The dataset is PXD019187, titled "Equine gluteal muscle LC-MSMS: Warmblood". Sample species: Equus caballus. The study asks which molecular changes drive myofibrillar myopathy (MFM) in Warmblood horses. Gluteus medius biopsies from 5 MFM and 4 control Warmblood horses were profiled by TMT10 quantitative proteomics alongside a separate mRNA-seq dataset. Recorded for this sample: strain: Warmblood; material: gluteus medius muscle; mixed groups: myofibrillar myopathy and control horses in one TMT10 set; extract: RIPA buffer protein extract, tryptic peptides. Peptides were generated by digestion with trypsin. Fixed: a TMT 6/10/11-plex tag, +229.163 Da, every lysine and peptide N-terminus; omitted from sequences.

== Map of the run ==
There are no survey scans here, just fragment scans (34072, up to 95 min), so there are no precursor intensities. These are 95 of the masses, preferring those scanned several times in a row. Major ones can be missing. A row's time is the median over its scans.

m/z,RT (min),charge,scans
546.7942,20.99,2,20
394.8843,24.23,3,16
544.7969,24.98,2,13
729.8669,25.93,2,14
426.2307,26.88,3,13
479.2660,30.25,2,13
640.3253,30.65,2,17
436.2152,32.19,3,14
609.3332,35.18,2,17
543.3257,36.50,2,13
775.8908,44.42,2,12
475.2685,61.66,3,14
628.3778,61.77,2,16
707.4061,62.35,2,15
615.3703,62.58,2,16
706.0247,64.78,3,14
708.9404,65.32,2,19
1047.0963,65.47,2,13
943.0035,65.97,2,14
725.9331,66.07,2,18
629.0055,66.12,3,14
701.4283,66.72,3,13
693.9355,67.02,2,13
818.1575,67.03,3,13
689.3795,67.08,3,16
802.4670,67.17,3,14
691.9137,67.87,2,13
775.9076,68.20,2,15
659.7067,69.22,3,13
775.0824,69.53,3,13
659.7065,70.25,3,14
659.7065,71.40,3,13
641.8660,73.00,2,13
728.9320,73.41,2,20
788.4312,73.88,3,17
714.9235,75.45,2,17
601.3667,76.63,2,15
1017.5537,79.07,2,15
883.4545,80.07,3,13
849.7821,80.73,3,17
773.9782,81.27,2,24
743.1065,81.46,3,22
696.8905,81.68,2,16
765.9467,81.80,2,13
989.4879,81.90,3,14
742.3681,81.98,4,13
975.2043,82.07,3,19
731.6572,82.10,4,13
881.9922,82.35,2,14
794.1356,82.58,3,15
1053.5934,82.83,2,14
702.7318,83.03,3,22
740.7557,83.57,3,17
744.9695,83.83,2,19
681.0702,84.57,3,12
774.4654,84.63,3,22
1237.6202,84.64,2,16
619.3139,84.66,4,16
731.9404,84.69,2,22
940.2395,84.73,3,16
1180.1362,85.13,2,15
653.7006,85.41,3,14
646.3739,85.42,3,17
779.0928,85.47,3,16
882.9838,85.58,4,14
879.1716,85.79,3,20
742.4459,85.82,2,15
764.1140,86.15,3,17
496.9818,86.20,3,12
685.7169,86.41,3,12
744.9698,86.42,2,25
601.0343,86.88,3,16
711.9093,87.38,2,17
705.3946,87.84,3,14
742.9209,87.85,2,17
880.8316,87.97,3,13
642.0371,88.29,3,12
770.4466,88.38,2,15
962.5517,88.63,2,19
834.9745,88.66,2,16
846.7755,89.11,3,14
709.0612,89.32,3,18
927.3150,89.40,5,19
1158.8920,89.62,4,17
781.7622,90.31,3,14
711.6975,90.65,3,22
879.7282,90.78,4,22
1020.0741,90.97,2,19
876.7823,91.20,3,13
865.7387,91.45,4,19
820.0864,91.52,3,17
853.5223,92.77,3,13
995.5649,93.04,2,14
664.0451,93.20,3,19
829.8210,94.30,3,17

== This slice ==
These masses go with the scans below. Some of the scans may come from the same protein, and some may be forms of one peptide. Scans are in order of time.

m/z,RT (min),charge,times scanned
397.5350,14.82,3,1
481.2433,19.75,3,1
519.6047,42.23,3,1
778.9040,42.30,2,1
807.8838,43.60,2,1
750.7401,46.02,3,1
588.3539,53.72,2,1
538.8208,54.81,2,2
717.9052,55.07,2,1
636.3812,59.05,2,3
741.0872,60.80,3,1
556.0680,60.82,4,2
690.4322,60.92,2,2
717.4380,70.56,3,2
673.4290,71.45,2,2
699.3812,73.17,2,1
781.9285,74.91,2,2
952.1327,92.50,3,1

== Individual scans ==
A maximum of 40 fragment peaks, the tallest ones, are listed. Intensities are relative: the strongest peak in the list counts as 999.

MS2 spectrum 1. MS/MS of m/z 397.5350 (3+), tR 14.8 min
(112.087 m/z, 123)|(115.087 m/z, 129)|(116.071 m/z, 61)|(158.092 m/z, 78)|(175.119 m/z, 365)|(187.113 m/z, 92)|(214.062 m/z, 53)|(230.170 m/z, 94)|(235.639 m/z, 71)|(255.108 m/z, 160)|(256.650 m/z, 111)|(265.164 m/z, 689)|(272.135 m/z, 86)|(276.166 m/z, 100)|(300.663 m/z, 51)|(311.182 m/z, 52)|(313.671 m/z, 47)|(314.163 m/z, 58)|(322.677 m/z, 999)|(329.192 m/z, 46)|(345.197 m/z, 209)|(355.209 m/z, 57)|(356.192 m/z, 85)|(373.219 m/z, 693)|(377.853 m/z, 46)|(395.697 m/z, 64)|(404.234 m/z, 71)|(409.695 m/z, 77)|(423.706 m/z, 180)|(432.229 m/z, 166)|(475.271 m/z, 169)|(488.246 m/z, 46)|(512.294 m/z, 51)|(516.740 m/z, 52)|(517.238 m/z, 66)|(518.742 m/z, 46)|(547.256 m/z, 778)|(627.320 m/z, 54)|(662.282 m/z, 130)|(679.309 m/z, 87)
Sequence: DSDDRPTR (99%)
Protein: Calpain-3 (CAPN3, A0A5F5Q268)
Peak annotations:
112.09: immonium R-NH3
158.09: y1-NH3
175.12: y1
187.11: y3++
230.17: cleaved tag
256.65: y4-NH3++
265.16: y4++
272.14: int. DR
276.17: y2
313.67: y5-H2O++
314.16: y5-NH3++
322.68: y5++
345.20: b1
355.21: y3-H2O
356.19: y3-NH3
373.22: y3
404.23: a2
409.70: b5++
423.71: y7++
432.23: b2
512.29: y4-NH3
547.26: b3
627.32: y5-NH3
662.28: b4

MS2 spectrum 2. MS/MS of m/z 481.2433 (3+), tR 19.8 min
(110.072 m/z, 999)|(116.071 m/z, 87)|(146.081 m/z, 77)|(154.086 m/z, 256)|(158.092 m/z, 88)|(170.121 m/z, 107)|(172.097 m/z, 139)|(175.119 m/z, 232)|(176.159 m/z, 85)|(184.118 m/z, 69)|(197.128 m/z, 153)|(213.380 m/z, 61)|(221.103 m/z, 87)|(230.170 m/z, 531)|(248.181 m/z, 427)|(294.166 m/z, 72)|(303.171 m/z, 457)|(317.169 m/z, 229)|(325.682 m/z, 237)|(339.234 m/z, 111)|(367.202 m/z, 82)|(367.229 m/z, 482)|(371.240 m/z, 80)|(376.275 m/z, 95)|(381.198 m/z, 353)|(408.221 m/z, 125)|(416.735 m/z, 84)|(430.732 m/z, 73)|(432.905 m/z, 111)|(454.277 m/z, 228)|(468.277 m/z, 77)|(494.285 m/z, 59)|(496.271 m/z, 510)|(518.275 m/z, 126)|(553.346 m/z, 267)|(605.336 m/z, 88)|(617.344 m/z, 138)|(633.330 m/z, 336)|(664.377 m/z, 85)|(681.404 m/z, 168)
Sequence: HEHQVM[Oxidation]LM[Oxidation]R (99%)
Protein: Non-POU domain-containing octamer-binding protein (NONO, F6UBF6)
Peak annotations:
110.07: immonium H
158.09: y1-NH3
175.12: y1
184.12: b1++
230.17: cleaved tag
317.17: b3++
339.23: a1
367.23: b1
371.24: y3-CH4SO
381.20: b4++
430.73: b5++
468.28: a2
496.27: b2
518.28: y4-CH4SO
605.34: a3
617.34: y5-CH4SO
633.33: b3

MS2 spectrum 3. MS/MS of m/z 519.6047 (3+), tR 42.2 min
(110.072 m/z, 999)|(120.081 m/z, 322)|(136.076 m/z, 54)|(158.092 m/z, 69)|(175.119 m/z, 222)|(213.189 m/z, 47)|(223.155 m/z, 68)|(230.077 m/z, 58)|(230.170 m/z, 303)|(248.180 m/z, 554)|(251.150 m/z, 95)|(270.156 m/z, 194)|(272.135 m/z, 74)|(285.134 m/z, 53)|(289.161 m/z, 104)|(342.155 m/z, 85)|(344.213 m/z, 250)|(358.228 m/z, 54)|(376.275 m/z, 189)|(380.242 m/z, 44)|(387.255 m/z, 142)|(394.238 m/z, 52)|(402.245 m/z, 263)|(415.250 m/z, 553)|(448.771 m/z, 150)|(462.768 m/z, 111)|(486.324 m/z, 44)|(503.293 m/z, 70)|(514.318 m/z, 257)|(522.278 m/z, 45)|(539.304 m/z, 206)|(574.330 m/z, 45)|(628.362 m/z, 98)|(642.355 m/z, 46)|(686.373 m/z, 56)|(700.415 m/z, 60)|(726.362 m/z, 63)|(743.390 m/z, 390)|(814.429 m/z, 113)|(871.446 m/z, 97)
Sequence: NAVNDAGFHLNR (99%)
Protein: Calpain-3 (CAPN3, A0A5F5Q268)
Peak annotations:
110.07: immonium H
120.08: immonium F
158.09: y1-NH3
175.12: y1
223.16: int. HL-CO
230.08: int. ND
230.17: cleaved tag
251.15: int. HL
270.16: y4++
272.14: y2-NH3
285.13: int. FH
289.16: y2
342.16: int. GFH
344.21: b1
387.26: a2
402.25: y3
415.25: b2
486.32: a3
514.32: b3
522.28: y4-NH3
539.30: y4
628.36: b4
686.37: y5
726.36: b5-NH3
743.39: b5
814.43: b6
871.45: b7

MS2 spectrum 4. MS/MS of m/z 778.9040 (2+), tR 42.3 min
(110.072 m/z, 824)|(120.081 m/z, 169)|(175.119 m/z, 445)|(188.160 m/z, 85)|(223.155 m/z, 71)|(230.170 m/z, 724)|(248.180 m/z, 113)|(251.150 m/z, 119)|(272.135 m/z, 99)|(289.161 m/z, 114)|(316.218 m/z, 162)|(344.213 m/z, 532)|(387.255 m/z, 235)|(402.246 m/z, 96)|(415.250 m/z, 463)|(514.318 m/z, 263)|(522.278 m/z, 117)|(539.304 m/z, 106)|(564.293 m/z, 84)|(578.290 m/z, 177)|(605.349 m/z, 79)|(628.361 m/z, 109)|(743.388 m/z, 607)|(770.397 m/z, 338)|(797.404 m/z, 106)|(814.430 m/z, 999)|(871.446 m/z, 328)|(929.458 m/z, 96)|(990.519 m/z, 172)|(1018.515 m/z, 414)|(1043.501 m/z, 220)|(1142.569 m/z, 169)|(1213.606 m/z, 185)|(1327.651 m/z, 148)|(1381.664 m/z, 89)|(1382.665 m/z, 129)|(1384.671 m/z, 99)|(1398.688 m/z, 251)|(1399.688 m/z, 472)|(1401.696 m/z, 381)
The same neutral mass as scan 3, in a different charge state and at about the same time. The peaks in common include scan 3's b4, b5, b6, b7, y1, y2, y3 and y4.
Sequence: NAVNDAGFHLNR (99%)
Protein: Calpain-3 (CAPN3, A0A5F5Q268)
Peak annotations:
110.07: immonium H
120.08: immonium F
175.12: y1
223.16: int. HL-CO
230.17: cleaved tag
251.15: int. HL
272.14: y2-NH3
289.16: y2
316.22: a1
344.21: b1
387.26: a2
402.25: y3
415.25: b2
514.32: b3
522.28: y4-NH3
539.30: y4
578.29: b9++
628.36: b4
743.39: b5
770.40: precursor-NH3++
797.40: b6-NH3
814.43: b6
871.45: b7
929.46: y8
990.52: a8
1018.52: b8
1043.50: y9
1142.57: y10
1213.61: y11

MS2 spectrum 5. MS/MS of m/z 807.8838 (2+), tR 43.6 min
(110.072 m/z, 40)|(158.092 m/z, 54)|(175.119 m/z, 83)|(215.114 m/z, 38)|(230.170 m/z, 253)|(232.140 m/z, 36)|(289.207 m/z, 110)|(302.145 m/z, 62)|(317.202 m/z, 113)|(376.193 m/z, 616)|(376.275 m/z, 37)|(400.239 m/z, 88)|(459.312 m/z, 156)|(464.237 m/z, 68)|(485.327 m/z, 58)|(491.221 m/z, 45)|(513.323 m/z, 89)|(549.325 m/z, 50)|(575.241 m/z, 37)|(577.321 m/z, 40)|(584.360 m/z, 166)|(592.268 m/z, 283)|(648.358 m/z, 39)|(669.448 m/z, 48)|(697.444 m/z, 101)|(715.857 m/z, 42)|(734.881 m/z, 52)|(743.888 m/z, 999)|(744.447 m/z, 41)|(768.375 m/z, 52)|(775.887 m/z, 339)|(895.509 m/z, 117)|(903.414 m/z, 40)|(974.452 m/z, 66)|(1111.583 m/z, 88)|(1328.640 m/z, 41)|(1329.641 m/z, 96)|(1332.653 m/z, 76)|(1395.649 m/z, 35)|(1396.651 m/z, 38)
Sequence: SM[Oxidation]IALM[Oxidation]DTDGSGR (99%)
Protein: Calpain-3 (CAPN3, A0A5F5Q268)
Peak annotations:
158.09: y1-NH3
175.12: y1
215.11: y2-NH3
230.17: cleaved tag
232.14: y2
289.21: a1
302.15: y3-NH3
317.20: b1
376.19: y4
400.24: b2-CH4SO
464.24: b2
491.22: y5
513.32: b3-CH4SO
549.33: a3
575.24: y6-NH3
577.32: b3
584.36: b4-CH4SO
592.27: y6
648.36: b4
697.44: b5-CH4SO
775.89: precursor-CH4SO++
903.41: y9-CH4SO
974.45: y10-CH4SO

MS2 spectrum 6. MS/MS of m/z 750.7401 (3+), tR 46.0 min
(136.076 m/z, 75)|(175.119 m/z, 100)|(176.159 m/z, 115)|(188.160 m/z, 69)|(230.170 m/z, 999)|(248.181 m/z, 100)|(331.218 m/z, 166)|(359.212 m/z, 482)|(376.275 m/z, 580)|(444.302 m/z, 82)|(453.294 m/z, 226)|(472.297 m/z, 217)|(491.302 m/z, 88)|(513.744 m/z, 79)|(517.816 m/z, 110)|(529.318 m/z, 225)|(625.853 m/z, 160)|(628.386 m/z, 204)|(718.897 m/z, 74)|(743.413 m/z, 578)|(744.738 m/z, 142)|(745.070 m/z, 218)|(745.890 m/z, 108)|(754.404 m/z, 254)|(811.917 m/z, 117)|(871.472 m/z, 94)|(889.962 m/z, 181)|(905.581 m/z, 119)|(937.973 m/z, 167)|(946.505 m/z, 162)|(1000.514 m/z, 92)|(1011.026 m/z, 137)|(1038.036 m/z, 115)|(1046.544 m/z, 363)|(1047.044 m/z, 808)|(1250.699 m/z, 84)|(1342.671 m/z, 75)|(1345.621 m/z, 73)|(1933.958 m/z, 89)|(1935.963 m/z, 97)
Sequence: ELGVDQESEEGKDK (99%)
Protein: Calpain-3 (CAPN3, A0A5F5Q268)
Peak annotations:
230.17: cleaved tag
331.22: a1
359.21: b1
376.28: y1
444.30: a2
453.29: y4++
472.30: b2
491.30: y2
517.82: y5++
529.32: b3
625.85: y7++
628.39: b4
743.41: b5
744.74: precursor-H2O+++
745.07: precursor-NH3+++
745.89: y9-NH3++
754.40: y9++
811.92: y10++
871.47: b6
889.96: y12++
905.58: y4
937.97: b13++
946.51: y13++
1000.51: b7
1250.70: y7
1345.62: b10

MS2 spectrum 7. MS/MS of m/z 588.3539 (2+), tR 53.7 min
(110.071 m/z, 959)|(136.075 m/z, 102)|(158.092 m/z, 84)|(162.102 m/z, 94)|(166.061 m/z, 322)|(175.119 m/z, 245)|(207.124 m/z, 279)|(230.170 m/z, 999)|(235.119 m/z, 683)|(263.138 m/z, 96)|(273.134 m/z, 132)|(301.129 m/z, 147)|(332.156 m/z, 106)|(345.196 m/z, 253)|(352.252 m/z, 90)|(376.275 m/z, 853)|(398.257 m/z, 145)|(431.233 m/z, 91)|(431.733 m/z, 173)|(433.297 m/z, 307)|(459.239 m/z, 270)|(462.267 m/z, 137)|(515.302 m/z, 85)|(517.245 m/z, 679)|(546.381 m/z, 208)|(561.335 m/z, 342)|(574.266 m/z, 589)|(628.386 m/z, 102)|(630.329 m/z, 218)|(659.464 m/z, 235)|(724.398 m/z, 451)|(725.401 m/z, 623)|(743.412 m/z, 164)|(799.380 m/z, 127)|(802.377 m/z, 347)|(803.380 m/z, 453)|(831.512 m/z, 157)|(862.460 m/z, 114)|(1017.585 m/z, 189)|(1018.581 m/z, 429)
Sequence: DGDGIIK (95%)
Protein: Calpain-3 (CAPN3, A0A5F5Q268)
Peak annotations:
230.17: cleaved tag
345.20: b1
376.28: y1
517.25: b3
574.27: b4
659.46: y4
831.51: y6
Likely also present: GGDDLDPHYVLSSR/3 at m/z 587.30, with y1 175.12, b3 459.24, y4 462.27, y5 561.34, y6 724.40, b6 802.38

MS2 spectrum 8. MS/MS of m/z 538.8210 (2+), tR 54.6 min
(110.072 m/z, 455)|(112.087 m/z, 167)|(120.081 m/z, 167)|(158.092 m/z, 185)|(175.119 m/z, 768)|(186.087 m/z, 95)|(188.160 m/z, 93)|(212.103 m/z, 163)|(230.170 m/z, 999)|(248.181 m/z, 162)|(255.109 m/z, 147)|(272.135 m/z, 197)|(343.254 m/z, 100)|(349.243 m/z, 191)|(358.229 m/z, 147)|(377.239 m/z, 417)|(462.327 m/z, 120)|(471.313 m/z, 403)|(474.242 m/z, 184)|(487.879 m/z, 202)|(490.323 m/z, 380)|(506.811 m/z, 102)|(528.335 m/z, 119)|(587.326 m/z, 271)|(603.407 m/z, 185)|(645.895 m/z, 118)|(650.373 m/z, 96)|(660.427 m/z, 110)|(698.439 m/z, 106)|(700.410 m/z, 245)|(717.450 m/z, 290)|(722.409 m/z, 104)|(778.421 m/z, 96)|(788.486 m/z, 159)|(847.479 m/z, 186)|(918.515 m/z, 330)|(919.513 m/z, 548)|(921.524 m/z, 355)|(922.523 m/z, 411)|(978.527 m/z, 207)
Sequence: FIIGGANR (99%)
Protein: Calpain-3 (CAPN3, A0A5F5Q268)
Peak annotations:
112.09: immonium R-NH3
120.08: immonium F
158.09: y1-NH3
175.12: y1
186.09: int. GGA
230.17: cleaved tag
272.14: y2-NH3
349.24: a1
377.24: b1
462.33: a2
474.24: y5
490.32: b2
587.33: y6
603.41: b3
660.43: b4
700.41: y7
717.45: b5
788.49: b6

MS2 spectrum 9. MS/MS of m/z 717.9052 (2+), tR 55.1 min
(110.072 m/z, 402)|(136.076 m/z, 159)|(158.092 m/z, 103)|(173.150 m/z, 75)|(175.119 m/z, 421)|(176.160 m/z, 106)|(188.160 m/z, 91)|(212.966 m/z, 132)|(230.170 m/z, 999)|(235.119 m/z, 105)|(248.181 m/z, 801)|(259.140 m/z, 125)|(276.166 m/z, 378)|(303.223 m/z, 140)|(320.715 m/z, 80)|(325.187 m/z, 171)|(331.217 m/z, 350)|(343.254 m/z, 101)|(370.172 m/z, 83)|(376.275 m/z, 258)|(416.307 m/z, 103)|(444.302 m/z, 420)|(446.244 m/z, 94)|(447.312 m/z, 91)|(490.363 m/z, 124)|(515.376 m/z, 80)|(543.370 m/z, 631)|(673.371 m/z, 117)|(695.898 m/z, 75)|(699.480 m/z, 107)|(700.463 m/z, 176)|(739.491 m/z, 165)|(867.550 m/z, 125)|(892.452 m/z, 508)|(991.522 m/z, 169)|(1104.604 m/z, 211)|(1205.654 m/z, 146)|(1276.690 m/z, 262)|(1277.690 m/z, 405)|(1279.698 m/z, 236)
Sequence: TIVPVQYETR (99%)
Protein: Calpain-3 (CAPN3, A0A5F5Q268)
Peak annotations:
136.08: immonium Y
158.09: y1-NH3
175.12: y1
230.17: cleaved tag
259.14: y2-NH3
276.17: y2
303.22: a1
325.19: int. PVQ
331.22: b1
416.31: a2
444.30: b2
515.38: a3
543.37: b3
739.49: b5
867.55: b6
892.45: y7
991.52: y8
1104.60: y9

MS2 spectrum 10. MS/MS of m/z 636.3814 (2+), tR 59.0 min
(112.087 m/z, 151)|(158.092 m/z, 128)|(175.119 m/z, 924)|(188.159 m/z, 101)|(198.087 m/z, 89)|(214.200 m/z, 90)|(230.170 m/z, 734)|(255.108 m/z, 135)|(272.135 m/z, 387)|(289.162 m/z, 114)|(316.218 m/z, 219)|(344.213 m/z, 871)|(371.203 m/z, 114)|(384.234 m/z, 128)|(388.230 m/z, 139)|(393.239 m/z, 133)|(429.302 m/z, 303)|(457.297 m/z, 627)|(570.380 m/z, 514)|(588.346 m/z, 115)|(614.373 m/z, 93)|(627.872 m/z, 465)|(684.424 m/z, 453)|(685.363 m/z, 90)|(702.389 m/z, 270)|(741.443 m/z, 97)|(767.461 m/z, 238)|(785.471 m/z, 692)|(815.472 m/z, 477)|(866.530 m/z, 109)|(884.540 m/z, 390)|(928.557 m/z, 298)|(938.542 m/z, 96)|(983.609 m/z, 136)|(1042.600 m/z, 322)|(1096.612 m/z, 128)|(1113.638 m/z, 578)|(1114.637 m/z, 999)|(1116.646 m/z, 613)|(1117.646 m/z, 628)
Sequence: NILNTVVNR (99%)
Protein: Calpain-3 (CAPN3, A0A5F5Q268)
Peak annotations:
112.09: immonium R-NH3
158.09: y1-NH3
175.12: y1
230.17: cleaved tag
272.14: y2-NH3
289.16: y2
316.22: a1
344.21: b1
371.20: y3-NH3
388.23: y3
429.30: a2
457.30: b2
570.38: b3
588.35: y5
627.87: precursor-NH3++
684.42: b4
685.36: y6-NH3
702.39: y6
767.46: b5-H2O
785.47: b5
815.47: y7
866.53: b6-H2O
884.54: b6
928.56: y8
983.61: b7

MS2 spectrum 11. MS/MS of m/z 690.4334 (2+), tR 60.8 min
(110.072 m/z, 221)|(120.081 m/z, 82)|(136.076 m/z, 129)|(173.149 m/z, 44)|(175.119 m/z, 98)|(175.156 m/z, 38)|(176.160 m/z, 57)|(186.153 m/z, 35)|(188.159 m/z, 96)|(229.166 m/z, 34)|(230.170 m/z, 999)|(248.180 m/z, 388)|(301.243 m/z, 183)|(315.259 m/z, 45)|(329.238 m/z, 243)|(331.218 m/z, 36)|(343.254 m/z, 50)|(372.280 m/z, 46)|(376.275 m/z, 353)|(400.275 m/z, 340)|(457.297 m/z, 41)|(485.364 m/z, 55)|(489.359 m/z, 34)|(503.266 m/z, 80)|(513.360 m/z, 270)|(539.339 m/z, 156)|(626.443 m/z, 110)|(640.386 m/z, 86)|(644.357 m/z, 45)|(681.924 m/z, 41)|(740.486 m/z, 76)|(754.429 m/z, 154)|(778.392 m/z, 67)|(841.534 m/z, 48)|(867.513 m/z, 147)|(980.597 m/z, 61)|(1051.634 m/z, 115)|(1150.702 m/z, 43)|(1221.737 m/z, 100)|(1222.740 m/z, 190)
Sequence: VAIINTYK (99%)
Protein: Platelet glycoprotein 4 (CD36, F6U904)
Peak annotations:
136.08: immonium Y
230.17: cleaved tag
301.24: a1
329.24: b1
372.28: a2
376.28: y1
400.28: b2
485.36: a3
513.36: b3
539.34: y2
626.44: b4
640.39: y3
681.92: precursor-NH3++
740.49: b5
754.43: y4
841.53: b6
867.51: y5
980.60: y6
1051.63: y7

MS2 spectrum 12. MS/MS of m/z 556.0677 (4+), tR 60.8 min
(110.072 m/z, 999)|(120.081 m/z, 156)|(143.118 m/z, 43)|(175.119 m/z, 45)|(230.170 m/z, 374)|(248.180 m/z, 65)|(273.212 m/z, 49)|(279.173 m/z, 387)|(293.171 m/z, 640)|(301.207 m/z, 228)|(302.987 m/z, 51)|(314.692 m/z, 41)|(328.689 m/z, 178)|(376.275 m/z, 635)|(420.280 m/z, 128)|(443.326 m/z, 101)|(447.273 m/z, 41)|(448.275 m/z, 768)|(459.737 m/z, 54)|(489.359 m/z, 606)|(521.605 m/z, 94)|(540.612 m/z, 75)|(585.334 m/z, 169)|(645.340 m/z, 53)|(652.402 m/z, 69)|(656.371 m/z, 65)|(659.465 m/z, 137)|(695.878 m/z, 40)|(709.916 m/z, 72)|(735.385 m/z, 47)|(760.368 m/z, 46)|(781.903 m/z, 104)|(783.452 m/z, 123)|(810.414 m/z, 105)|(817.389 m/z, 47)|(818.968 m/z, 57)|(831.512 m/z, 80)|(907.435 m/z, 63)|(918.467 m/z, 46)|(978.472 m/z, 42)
Relative to scan 7, the neutral mass is about 1045.55 Da heavier. Recurring here: that scan's y1, y4 and y6.
Sequence: AFHAFDKDGDGIIK (99%)
Protein: Calpain-3 (CAPN3, A0A5F5Q268)
Peak annotations:
110.07: immonium H
120.08: immonium F
230.17: cleaved tag
273.21: a1
293.17: b3++
301.21: b1
328.69: b4++
376.28: y1
420.28: a2
448.28: b2
459.74: b6++
489.36: y2
521.61: b10+++
540.61: b11+++
585.33: b3
645.34: int. DKDG
652.40: y8++
656.37: b4
659.47: y4
695.88: b8++
709.92: y9++
735.39: int. FDKD
781.90: b10++
783.45: y10++
810.41: b11++
818.97: y11++
831.51: y6
918.47: b6

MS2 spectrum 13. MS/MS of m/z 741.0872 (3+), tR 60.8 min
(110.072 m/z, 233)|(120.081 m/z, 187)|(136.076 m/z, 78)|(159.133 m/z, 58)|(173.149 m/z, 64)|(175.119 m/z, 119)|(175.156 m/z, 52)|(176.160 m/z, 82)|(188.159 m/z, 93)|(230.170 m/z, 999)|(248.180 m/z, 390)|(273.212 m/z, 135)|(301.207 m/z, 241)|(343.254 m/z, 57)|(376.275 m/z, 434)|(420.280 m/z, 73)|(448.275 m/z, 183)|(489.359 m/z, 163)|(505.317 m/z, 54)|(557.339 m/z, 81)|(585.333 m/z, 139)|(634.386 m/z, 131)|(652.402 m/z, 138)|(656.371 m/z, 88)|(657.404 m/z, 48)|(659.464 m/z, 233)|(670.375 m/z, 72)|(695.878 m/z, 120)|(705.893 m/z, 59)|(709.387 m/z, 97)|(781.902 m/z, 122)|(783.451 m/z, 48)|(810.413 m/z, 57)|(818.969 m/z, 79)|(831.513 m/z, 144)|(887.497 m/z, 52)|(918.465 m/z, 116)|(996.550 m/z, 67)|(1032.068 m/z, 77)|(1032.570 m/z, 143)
Same neutral mass as scan 12, at another charge and at about the same time. Recurring here: that scan's b11++, y1, y2, y4, y6, y8++, y10++ and y11++.
Sequence: AFHAFDKDGDGIIK (99%)
Protein: Calpain-3 (CAPN3, A0A5F5Q268)
Peak annotations:
110.07: immonium H
120.08: immonium F
230.17: cleaved tag
273.21: a1
301.21: b1
376.28: y1
420.28: a2
448.28: b2
489.36: y2
557.34: a3
585.33: b3
652.40: y8++
656.37: b4
659.46: y4
695.88: b8++
781.90: b10++
783.45: y10++
810.41: b11++
818.97: y11++
831.51: y6
887.50: y12++
918.47: b6

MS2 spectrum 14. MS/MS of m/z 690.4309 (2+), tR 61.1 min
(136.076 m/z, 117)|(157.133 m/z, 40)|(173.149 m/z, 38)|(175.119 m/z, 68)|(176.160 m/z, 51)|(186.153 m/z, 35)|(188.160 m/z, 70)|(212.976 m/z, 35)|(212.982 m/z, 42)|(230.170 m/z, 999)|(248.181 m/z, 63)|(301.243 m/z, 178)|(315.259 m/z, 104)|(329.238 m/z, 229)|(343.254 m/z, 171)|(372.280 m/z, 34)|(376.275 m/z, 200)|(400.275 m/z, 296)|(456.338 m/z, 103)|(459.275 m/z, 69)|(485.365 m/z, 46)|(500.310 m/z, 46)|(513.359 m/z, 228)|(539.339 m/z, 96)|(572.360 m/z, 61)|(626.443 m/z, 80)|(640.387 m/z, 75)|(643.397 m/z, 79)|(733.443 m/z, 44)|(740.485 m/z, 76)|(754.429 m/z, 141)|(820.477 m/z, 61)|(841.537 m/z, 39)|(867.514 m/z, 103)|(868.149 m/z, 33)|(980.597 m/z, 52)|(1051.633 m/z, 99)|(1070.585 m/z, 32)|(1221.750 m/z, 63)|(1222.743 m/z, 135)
The same precursor as scan 11 and at about the same time. Shared peaks include that scan's b6, y1, y2, y3, y4, y5, y6 and y7.
Sequence: VAIINTYK (99%)
Protein: Platelet glycoprotein 4 (CD36, F6U904)
Peak annotations:
136.08: immonium Y
230.17: cleaved tag
301.24: a1
329.24: b1
372.28: a2
376.28: y1
400.28: b2
485.37: a3
513.36: b3
539.34: y2
626.44: b4
640.39: y3
740.49: b5
754.43: y4
841.54: b6
867.51: y5
980.60: y6
1051.63: y7

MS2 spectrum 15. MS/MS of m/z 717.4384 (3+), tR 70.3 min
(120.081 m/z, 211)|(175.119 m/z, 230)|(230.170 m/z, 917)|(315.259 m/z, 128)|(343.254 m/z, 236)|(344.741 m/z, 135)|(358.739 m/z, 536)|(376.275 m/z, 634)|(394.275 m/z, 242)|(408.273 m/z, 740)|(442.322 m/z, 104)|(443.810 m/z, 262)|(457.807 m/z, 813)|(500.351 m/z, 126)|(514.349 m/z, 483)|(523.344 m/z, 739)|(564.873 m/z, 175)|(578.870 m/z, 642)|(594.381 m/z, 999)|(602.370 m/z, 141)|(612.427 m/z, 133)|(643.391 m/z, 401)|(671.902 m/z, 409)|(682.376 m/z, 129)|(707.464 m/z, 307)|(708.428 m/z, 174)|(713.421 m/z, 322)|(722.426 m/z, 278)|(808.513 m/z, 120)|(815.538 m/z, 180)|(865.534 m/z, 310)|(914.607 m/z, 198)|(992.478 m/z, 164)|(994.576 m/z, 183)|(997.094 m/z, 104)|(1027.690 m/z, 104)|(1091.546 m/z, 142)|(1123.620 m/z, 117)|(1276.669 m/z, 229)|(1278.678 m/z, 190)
Sequence: KEVVLEEGTIAFK (99%)
Protein: Platelet glycoprotein 4 (CD36, F6U904)
Peak annotations:
120.08: immonium F
230.17: cleaved tag
358.74: b2++
376.28: y1
408.27: b3++
457.81: b4++
514.35: b5++
523.34: y2
578.87: b6++
594.38: y3
643.39: b7++
671.90: b8++
707.46: y4
713.42: b9-H2O++
722.43: b9++
808.51: y5
815.54: b3
865.53: y6
914.61: b4
994.58: y7
1027.69: b5
1123.62: y8

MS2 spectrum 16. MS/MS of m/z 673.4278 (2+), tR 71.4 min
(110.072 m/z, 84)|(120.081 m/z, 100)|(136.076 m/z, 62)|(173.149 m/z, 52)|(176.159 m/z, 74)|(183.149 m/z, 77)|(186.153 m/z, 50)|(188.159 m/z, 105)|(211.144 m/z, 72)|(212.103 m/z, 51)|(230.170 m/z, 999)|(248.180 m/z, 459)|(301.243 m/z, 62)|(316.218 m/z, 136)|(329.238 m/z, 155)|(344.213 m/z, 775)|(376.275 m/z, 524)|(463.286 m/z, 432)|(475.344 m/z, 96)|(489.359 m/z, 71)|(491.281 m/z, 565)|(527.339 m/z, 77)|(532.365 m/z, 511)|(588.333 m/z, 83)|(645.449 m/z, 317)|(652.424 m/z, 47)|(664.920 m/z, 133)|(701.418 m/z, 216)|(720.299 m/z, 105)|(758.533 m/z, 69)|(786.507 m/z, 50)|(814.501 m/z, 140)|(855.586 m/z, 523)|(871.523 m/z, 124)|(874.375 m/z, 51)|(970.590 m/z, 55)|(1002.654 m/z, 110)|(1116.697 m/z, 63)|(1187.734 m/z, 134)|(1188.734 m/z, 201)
Sequence: NFPIIGVK (99%)
Protein: Calpain-3 (CAPN3, A0A5F5Q268)
Peak annotations:
120.08: immonium F
183.15: int. PI-CO
211.14: int. PI
230.17: cleaved tag
316.22: a1
344.21: b1
376.28: y1
463.29: a2
475.34: y2
491.28: b2
532.37: y3
588.33: b3
645.45: y4
664.92: precursor-NH3++
701.42: b4
758.53: y5
786.51: a5
814.50: b5
855.59: y6
871.52: b6
970.59: b7
1002.65: y7

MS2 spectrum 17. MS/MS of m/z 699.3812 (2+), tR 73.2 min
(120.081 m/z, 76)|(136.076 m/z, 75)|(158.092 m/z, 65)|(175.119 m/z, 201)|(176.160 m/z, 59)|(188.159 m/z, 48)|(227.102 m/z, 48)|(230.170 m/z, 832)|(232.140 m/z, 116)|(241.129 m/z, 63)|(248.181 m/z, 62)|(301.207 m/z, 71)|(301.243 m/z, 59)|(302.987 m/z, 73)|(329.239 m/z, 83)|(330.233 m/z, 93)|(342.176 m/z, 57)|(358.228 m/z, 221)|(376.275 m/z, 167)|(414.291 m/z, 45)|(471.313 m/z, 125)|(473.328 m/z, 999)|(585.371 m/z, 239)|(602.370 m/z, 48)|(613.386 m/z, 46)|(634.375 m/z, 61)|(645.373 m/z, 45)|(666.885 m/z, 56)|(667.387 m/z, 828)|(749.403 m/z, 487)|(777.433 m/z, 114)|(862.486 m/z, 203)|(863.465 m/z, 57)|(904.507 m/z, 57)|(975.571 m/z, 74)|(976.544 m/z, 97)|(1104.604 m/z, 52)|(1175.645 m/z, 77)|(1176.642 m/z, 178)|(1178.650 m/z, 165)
Sequence: QLYDIITM[Oxidation]R (99%)
Protein: Calpain-3 (CAPN3, A0A5F5Q268)
Peak annotations:
136.08: immonium Y
158.09: y1-NH3
175.12: y1
230.17: cleaved tag
330.23: a1
358.23: b1
471.31: b2
585.37: y5-CH4SO
634.38: b3
667.39: precursor-CH4SO++
749.40: b4
862.49: b5
863.47: y7-CH4SO
975.57: b6
976.54: y8-CH4SO

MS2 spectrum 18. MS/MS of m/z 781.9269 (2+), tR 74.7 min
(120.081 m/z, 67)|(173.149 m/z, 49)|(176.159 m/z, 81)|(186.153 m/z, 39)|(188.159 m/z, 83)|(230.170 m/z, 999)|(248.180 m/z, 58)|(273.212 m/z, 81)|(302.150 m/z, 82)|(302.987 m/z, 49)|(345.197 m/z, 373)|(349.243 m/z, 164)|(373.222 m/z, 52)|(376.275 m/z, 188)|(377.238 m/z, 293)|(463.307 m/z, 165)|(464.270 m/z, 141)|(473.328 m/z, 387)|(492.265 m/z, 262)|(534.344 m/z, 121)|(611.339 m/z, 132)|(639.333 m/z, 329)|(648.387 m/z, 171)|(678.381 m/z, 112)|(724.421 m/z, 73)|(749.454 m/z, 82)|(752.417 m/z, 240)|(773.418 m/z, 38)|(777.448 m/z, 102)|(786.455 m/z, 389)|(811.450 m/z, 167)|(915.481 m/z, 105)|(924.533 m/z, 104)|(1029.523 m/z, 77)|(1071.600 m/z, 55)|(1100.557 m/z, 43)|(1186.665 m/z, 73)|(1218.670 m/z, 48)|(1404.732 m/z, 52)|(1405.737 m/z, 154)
Sequence: DFFLYNASK (99%)
Protein: Calpain-3 (CAPN3, A0A5F5Q268)
Peak annotations:
120.08: immonium F
230.17: cleaved tag
345.20: b1
376.28: y1
463.31: y2
464.27: a2
492.27: b2
534.34: y3
611.34: a3
639.33: b3
648.39: y4
724.42: a4
752.42: b4
773.42: precursor-NH3++
811.45: y5
915.48: b5
924.53: y6
1029.52: b6
1071.60: y7
1100.56: b7
1218.67: y8

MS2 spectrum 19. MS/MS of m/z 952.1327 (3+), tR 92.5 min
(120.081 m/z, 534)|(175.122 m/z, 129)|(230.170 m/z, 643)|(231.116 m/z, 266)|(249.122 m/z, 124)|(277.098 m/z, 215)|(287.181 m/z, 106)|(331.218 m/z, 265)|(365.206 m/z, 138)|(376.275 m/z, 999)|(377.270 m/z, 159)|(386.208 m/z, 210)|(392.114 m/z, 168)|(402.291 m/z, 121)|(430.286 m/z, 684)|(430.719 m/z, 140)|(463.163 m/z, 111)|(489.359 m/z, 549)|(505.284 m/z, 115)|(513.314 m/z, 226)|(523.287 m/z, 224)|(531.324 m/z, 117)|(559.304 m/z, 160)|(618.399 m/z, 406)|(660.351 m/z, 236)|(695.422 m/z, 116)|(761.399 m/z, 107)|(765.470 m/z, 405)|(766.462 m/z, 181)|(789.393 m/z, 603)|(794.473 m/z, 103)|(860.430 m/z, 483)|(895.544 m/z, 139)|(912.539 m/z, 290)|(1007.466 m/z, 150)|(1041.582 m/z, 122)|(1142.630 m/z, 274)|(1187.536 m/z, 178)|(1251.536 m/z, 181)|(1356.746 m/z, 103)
Sequence: GGNTTEAM[Oxidation]EDFTGGVTEFFEIK (99%)
Protein: Calpain-3 (CAPN3, A0A5F5Q268)
Peak annotations:
120.08: immonium F
230.17: cleaved tag
249.12: int. FT
376.28: y1
392.11: int. M[Oxidation]ED
489.36: y2
559.30: b4
618.40: y3
660.35: b5
761.40: a6
765.47: y4
789.39: b6
860.43: b7
912.54: y5
1007.47: b8
1041.58: y6
1142.63: y7
1187.54: b10-CH4SO
1251.54: b10

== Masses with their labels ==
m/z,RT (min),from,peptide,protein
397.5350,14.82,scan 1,DSDDRPTR,CAPN3
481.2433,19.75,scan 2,HEHQVM[Oxidation]LM[Oxidation]R,NONO
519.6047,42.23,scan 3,NAVNDAGFHLNR,CAPN3
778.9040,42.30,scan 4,NAVNDAGFHLNR,CAPN3
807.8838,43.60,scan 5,SM[Oxidation]IALM[Oxidation]DTDGSGR,CAPN3
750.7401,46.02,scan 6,ELGVDQESEEGKDK,CAPN3
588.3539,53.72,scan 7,DGDGIIK,CAPN3
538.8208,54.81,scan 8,FIIGGANR,CAPN3
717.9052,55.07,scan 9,TIVPVQYETR,CAPN3
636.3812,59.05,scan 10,NILNTVVNR,CAPN3
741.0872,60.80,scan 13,AFHAFDKDGDGIIK,CAPN3
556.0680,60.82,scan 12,AFHAFDKDGDGIIK,CAPN3
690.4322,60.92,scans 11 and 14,VAIINTYK,CD36
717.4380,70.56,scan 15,KEVVLEEGTIAFK,CD36
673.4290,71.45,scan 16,NFPIIGVK,CAPN3
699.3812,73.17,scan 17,QLYDIITM[Oxidation]R,CAPN3
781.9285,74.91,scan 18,DFFLYNASK,CAPN3
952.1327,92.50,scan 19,GGNTTEAM[Oxidation]EDFTGGVTEFFEIK,CAPN3

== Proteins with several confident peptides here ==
- Scans 1, 3, 4, 5, 6, 7, 8, 9, 10, 12, 13, 16, 17, 18 and 19: 13 peptides of Calpain-3 (CAPN3, A0A5F5Q268). These scans cover residues 50-57, 111-118, 221-242, 308-325, 523-531, 614-627, 675-683, 699-711, 749-769 and 795-808 of its 821 residues.
- Scans 11, 14 and 15: 2 peptides of Platelet glycoprotein 4 (CD36, F6U904). These scans cover residues 45-57 and 229-236 of its 477 residues.